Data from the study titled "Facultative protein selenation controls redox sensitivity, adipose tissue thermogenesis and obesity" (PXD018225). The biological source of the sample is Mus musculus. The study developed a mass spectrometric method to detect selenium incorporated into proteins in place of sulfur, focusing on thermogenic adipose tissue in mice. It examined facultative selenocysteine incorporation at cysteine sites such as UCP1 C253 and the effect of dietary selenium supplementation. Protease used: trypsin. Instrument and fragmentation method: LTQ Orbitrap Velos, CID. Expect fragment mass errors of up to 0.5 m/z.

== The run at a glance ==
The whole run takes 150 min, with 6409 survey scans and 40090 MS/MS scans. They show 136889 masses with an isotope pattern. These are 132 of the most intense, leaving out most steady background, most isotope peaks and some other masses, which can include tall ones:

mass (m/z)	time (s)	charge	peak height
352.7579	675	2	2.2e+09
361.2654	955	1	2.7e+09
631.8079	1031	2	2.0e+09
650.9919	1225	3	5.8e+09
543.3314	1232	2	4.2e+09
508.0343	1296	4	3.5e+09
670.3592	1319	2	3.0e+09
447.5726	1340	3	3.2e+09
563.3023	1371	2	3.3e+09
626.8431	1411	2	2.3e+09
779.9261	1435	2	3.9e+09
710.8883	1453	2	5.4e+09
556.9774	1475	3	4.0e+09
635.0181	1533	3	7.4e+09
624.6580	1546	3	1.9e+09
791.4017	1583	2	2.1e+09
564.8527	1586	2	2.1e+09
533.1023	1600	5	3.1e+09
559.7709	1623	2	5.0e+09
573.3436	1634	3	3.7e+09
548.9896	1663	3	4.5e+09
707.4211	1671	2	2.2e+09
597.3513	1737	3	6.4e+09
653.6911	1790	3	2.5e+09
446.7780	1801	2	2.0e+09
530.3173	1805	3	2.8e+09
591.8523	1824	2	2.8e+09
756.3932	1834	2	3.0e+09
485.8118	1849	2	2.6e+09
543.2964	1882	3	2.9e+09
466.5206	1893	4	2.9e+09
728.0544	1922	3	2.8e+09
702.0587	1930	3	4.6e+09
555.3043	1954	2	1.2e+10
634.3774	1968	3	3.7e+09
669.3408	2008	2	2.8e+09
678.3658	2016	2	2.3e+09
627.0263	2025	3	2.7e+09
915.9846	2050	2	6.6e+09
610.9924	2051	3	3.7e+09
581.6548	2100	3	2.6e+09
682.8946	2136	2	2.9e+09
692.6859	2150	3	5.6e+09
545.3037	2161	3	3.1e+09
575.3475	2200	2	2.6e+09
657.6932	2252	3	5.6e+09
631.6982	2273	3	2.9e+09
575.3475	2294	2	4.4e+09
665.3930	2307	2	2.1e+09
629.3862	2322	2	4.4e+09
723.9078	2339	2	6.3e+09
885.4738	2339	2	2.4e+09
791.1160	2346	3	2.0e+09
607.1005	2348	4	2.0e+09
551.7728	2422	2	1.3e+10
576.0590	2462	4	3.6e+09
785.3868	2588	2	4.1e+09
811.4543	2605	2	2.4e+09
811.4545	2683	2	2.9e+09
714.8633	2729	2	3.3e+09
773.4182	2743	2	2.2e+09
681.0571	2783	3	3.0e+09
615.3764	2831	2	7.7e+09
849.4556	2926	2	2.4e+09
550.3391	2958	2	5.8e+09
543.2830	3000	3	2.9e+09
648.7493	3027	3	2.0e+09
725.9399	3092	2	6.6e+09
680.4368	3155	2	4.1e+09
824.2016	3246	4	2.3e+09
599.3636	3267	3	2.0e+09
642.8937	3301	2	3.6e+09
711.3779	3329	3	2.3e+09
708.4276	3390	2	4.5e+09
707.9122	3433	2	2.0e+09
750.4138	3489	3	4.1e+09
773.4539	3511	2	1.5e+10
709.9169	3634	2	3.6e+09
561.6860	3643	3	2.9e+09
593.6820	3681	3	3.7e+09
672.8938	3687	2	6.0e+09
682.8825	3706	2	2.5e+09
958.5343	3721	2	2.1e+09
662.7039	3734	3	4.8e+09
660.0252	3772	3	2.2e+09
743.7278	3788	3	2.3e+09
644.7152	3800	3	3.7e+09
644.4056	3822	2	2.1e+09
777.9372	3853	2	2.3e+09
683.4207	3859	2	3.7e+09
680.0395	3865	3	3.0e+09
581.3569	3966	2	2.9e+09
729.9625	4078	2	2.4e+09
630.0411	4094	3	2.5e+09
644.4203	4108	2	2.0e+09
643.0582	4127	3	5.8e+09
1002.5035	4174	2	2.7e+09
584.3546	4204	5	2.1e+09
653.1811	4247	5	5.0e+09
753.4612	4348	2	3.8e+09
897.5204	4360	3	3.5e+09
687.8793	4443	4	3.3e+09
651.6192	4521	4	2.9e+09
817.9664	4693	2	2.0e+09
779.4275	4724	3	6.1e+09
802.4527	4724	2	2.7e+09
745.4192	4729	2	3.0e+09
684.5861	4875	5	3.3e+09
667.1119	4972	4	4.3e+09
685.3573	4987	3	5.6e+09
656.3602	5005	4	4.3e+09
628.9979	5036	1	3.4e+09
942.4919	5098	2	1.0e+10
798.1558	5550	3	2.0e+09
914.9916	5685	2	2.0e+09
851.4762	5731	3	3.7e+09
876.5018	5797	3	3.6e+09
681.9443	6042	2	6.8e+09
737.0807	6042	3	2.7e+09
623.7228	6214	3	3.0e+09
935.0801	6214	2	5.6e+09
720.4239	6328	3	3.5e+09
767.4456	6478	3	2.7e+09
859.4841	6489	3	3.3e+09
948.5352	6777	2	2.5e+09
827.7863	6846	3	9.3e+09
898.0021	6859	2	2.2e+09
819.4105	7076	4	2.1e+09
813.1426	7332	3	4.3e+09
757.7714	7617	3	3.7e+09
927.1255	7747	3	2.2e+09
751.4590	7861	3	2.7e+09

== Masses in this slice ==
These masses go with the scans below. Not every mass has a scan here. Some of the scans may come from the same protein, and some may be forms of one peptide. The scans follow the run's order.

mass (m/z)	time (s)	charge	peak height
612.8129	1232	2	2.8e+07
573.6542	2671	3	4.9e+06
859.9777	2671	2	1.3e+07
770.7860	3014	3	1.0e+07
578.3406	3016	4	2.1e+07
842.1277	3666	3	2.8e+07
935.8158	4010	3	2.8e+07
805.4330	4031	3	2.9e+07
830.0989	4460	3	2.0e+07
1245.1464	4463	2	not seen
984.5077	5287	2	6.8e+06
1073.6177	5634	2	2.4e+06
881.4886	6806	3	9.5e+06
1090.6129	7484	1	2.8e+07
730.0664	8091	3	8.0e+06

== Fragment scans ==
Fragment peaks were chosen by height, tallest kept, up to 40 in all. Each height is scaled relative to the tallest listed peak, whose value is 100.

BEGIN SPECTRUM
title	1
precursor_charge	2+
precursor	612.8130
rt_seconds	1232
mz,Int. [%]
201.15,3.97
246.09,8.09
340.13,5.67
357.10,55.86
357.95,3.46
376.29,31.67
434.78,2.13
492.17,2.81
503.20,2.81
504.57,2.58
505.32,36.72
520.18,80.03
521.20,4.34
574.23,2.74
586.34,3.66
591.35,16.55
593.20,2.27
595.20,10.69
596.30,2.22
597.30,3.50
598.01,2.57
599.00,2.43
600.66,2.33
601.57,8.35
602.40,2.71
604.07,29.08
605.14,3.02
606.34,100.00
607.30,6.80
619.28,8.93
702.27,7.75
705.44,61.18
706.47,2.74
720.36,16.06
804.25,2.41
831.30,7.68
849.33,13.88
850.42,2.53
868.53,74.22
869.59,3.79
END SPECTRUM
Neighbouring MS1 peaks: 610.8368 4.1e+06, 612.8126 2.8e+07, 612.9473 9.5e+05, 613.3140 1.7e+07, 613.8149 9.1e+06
Best match: C(nem)QYVTEK(tmt) - almost certain
Protein: Fructose-bisphosphate aldolase A (Aldoa, P05064) (or a close relative)
Assigned peaks: 201.15 -> a1; 340.13 -> b2-NH3; 357.10 -> b2; 357.95 -> b2 13C; 376.29 -> y1; 434.78 -> y5++; 492.17 -> a3; 503.20 -> b3-NH3; 505.32 -> y2; 520.18 -> b3; 521.20 -> b3 13C; 591.35 -> a4; 604.07 -> precursor-H2O++; 606.34 -> y3; 607.30 -> y3 13C; 619.28 -> b4; 702.27 -> b5-H2O; 705.44 -> y4; 706.47 -> y4 13C; 720.36 -> b5; 831.30 -> b6-H2O; 849.33 -> b6; 868.53 -> y5; 869.59 -> y5 13C

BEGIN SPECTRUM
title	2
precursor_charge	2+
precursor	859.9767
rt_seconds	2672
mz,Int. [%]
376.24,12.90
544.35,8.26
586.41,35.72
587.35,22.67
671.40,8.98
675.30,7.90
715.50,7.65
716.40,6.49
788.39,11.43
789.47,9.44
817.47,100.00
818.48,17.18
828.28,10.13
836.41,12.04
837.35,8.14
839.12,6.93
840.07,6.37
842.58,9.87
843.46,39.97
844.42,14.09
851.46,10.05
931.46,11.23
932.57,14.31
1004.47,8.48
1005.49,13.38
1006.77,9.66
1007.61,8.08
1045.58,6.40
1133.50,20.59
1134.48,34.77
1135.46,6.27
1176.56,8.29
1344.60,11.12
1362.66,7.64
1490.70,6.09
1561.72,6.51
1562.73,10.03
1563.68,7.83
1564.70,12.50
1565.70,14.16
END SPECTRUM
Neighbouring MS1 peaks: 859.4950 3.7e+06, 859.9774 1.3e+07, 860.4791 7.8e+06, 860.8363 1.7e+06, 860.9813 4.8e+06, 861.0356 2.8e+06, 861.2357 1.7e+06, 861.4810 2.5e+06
Best match: (tmt)-GAGEMLSEEPLK(tmt) - almost certain
Protein: Endoplasmic reticulum aminopeptidase 1 (Erap1, Q9EQH2)
Assigned peaks: 376.24 -> y1; 544.35 -> b4; 586.41 -> y3; 675.30 -> b5; 715.50 -> y4; 788.39 -> b6; 844.42 -> y5; 931.46 -> y6; 1004.47 -> b8; 1133.50 -> b9; 1344.60 -> y10-NH3

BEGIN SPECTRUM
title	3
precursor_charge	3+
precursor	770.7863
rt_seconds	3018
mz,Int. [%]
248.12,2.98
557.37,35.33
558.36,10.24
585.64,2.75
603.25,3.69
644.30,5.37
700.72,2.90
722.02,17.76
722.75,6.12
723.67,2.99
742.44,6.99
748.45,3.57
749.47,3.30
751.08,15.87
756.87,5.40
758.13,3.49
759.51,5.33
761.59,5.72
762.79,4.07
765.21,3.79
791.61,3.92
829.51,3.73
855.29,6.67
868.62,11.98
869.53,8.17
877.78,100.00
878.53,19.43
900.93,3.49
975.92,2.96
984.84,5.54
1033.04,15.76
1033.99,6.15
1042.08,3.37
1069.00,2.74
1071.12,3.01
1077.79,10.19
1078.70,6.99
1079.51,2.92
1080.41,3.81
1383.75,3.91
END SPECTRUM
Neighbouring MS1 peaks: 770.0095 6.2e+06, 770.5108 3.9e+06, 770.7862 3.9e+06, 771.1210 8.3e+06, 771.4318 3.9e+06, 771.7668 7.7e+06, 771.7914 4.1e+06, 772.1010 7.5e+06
Best match: (tmt)-LVDPVDRK(tmt)PTEIQWR - almost certain
Protein: Large ribosomal subunit protein uL24m (Mrpl24, Q9CQ06)
Assigned peaks: 557.37 -> b3; 558.36 -> b3 13C; 722.02 -> y9++; 855.29 -> b11++; 868.62 -> b6 or y12-H2O++; 877.78 -> y12++; 984.84 -> y14++

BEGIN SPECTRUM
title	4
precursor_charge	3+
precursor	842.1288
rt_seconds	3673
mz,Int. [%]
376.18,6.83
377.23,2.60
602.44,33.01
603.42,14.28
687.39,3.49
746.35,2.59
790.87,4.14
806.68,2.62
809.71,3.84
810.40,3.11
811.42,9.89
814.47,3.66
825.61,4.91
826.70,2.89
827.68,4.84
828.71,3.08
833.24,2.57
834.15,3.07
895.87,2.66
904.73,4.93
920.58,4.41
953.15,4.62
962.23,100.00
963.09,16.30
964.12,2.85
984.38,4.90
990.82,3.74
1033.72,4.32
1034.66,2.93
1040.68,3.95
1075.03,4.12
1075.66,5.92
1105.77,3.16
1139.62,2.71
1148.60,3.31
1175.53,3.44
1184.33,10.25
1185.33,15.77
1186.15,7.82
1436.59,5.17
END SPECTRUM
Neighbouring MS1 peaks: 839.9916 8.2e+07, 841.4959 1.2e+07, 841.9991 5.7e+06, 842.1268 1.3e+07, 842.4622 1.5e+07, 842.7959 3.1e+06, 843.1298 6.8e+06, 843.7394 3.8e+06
Best match: (tmt)-SQIEFSLC(nem)TSK(tmt)DPEK(tmt) - almost certain
Protein: Endoplasmic reticulum aminopeptidase 1 (Erap1, Q9EQH2)
Assigned peaks: 376.18 -> y1; 602.44 -> y3; 603.42 -> y3 13C; 687.39 -> b4; 953.15 -> b12-H2O++; 962.23 -> b12++; 984.38 -> y12++; 1040.68 -> y13++; 1075.03 -> b14++

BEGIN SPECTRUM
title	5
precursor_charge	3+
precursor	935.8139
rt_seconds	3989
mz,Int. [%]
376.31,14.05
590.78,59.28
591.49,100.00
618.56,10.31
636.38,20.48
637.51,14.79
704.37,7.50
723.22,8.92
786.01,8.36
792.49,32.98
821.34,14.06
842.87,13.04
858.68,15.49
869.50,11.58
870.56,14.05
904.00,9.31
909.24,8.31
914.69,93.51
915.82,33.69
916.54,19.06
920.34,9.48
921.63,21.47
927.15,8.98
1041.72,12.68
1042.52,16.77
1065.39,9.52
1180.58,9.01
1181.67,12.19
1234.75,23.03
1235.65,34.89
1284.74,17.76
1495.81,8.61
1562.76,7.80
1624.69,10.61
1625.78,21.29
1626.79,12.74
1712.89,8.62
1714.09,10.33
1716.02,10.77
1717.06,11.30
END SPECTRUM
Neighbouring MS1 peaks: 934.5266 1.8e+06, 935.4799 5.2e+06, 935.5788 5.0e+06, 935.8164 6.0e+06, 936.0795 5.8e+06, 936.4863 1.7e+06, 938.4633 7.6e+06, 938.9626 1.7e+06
Best match: no peptide assigned

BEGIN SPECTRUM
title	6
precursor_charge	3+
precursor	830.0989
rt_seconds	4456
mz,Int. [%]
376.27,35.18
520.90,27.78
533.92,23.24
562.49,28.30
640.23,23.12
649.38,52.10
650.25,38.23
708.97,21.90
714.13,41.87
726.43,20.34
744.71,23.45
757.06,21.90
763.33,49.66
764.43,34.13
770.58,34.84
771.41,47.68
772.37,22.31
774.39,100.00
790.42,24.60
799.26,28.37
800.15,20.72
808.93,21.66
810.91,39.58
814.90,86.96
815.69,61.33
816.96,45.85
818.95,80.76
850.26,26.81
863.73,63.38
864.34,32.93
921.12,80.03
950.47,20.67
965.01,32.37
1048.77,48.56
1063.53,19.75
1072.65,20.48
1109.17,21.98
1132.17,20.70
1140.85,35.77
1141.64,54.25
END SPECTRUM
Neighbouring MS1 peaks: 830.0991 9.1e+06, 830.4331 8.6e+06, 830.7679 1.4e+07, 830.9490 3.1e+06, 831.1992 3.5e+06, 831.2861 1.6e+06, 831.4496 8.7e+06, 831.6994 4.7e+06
Best match: (tmt)-MVEHILNTEENWNSWK(tmt) - almost certain
Protein: THO complex subunit 1 (Thoc1, Q8R3N6)
Assigned peaks: 376.27 -> y1; 533.92 -> b7++; 562.49 -> y2; 640.23 -> b9-H2O++ or b9-NH3++; 649.38 -> y3; 726.43 -> b4; 763.33 -> y4; 770.58 -> b11++; 863.73 -> b12++; 950.47 -> y13++; 1063.53 -> y6

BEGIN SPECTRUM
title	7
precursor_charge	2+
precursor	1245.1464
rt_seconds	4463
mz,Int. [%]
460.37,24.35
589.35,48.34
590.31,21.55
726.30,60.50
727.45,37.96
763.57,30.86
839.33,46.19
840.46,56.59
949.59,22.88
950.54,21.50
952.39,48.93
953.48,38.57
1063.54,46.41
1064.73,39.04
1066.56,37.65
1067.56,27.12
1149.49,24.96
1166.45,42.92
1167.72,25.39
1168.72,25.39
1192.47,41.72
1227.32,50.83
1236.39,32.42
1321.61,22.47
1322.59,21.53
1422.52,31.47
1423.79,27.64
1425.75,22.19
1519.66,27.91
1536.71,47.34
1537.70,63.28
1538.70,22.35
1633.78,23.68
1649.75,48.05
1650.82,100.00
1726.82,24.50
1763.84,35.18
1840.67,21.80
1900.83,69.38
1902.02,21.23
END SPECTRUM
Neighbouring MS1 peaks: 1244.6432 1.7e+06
Best match: (tmt)-MVEHILNTEENWNSWK(tmt) via the M+1 peak - almost certain
Protein: THO complex subunit 1 (Thoc1, Q8R3N6)
Assigned peaks: 460.37 -> b2; 589.35 -> b3; 590.31 -> b3 13C; 726.30 -> b4; 763.57 -> y4; 839.33 -> b5; 949.59 -> y5; 952.39 -> b6; 1063.54 -> y6; 1064.73 -> y6 13C; 1066.56 -> b7; 1067.56 -> b7 13C; 1149.49 -> b8-H2O; 1167.72 -> b8; 1192.47 -> y7; 1236.39 -> precursor-NH3++; 1321.61 -> y8; 1322.59 -> y8 13C; 1422.52 -> y9; 1425.75 -> b10; 1519.66 -> y10-NH3; 1536.71 -> y10; 1649.75 -> y11

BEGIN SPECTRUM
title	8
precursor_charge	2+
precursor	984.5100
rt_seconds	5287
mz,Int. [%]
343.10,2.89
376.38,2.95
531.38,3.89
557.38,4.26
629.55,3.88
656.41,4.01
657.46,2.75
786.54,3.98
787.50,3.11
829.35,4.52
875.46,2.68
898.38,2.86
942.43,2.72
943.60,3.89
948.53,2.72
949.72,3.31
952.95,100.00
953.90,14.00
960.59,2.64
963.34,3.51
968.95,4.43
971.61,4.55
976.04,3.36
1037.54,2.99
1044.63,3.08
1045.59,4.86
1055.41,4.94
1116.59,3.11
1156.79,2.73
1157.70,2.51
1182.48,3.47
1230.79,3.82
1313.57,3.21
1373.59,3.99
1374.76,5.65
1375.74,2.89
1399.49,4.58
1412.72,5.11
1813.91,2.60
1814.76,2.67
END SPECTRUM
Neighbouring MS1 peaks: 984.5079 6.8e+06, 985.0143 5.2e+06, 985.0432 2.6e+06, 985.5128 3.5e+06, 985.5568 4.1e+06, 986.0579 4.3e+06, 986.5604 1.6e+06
Best match: (tmt)-M(ox)AFPC(nem)FDEPALK(tmt) - highly likely
Protein: Endoplasmic reticulum aminopeptidase 1 (Erap1, Q9EQH2)
Assigned peaks: 376.38 -> y1; 786.54 -> y5; 1182.48 -> b7; 1373.59 -> y9

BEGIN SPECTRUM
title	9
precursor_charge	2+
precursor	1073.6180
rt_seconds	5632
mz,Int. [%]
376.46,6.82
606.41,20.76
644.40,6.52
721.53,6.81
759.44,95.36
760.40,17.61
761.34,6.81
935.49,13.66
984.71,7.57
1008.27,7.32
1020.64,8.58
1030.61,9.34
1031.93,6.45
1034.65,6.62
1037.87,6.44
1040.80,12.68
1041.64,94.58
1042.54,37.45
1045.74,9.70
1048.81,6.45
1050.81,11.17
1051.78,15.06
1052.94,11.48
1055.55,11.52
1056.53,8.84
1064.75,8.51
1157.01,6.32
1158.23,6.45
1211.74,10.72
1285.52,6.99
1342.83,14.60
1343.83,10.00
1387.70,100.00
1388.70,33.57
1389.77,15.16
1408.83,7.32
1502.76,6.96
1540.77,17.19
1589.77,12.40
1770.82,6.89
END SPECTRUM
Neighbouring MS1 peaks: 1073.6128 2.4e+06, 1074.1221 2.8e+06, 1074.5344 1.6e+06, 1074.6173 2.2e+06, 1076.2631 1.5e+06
Best match: (tmt)-LTLSDPQQVTLDVMK(tmt) - almost certain
Protein: Lysine-specific demethylase 5A (Kdm5a, Q3UXZ9)
Assigned peaks: 376.46 -> y1; 606.41 -> y3; 644.40 -> b4; 721.53 -> y4; 759.44 -> b5; 760.40 -> b5 13C; 935.49 -> y6; 984.71 -> b7; 1034.65 -> y7; 1064.75 -> precursor-H2O++; 1211.74 -> b9; 1387.70 -> y10; 1388.70 -> y10 13C; 1408.83 -> b11-NH3; 1502.76 -> y11; 1540.77 -> b12; 1589.77 -> y12; 1770.82 -> b14

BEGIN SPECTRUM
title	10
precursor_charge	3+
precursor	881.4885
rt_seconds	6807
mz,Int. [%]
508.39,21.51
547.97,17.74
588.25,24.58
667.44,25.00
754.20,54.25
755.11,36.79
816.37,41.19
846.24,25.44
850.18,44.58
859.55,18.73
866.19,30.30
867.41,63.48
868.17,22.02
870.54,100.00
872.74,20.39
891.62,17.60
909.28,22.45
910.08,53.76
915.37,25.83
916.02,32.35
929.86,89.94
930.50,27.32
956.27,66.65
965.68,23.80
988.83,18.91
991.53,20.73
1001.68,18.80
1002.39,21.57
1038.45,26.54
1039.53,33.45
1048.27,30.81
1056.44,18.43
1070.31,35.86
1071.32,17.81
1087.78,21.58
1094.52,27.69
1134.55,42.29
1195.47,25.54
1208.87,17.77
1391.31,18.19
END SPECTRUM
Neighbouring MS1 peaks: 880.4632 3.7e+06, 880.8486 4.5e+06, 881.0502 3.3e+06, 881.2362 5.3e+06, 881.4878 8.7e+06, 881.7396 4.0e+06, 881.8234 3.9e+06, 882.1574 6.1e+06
Best match: (tmt)-VNPC(nem)IGGVILFHET(fo)LYQK(tmt) - about even
Protein: Fructose-bisphosphate aldolase A (Aldoa, P05064), if the peptide is right
Assigned peaks: 547.97 -> b8++; 588.25 -> y7++ or y13+++; 667.44 -> y3; 867.41 -> b13++; 909.28 -> y5; 988.83 -> b15++; 1038.45 -> y6; 1070.31 -> b16++; 1094.52 -> b8; 1134.55 -> b17++

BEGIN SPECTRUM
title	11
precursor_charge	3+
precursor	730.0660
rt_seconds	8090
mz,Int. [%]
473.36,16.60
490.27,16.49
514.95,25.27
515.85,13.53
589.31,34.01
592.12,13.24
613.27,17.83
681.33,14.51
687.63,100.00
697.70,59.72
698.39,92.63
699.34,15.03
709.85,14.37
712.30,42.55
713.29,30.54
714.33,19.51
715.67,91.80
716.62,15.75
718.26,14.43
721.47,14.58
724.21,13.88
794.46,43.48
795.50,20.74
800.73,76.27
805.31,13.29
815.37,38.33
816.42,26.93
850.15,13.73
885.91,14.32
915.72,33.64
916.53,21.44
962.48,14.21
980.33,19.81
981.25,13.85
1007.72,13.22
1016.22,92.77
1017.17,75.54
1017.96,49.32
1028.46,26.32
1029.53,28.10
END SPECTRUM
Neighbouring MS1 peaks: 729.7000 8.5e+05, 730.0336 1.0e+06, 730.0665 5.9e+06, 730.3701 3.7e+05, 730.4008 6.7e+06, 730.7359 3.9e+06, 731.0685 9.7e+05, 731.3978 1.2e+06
Best match: (tmt)-EMVPEFVVPDLTGFK(tmt) + a sodium ion in place of a proton (+21.982 Da) (site open) - highly likely
Protein: Large ribosomal subunit protein mL41 (Mrpl41, Q9CQN7)
Assigned peaks: 490.27 -> b2; 514.95 -> y7++; 589.31 -> b3; 681.33 -> y4; 687.63 -> y10++; 697.70 -> b10++; 724.21 -> precursor-H2O+++; 794.46 -> y5; 795.50 -> y5 13C; 800.73 -> y12++; 815.37 -> b5; 850.15 -> y13++; 915.72 -> y14++; 962.48 -> b6; 1028.46 -> y7

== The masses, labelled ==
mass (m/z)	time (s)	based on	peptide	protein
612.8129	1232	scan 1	C(nem)QYVTEK(tmt)	Aldoa (or a close relative)
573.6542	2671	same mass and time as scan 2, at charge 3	(tmt)-GAGEMLSEEPLK(tmt)	Erap1
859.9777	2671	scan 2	(tmt)-GAGEMLSEEPLK(tmt)	Erap1
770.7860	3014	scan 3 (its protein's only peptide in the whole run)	(tmt)-LVDPVDRK(tmt)PTEIQWR	Mrpl24 (rests on one peptide)
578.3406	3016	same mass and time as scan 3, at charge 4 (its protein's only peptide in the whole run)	(tmt)-LVDPVDRK(tmt)PTEIQWR	Mrpl24 (rests on one peptide)
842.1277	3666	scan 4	(tmt)-SQIEFSLC(nem)TSK(tmt)DPEK(tmt)	Erap1
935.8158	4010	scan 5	unknown	-
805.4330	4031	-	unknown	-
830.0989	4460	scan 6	(tmt)-MVEHILNTEENWNSWK(tmt)	Thoc1
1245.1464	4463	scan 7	(tmt)-MVEHILNTEENWNSWK(tmt) via the M+1 peak	Thoc1
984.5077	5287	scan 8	(tmt)-M(ox)AFPC(nem)FDEPALK(tmt)	Erap1
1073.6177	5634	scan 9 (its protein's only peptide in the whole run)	(tmt)-LTLSDPQQVTLDVMK(tmt)	Kdm5a (rests on one peptide)
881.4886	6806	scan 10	(tmt)-VNPC(nem)IGGVILFHET(fo)LYQK(tmt) (only a guess)	Aldoa, if the peptide is right
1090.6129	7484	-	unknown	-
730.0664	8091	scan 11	(tmt)-EMVPEFVVPDLTGFK(tmt) + a sodium ion in place of a proton (+21.982 Da) (site open)	Mrpl41

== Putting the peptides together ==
- Scans 2, 4 and 8: 3 peptides of Endoplasmic reticulum aminopeptidase 1 (Erap1, Q9EQH2). These scans cover residues 99-110, 178-189 and 788-802 of its 930 residues.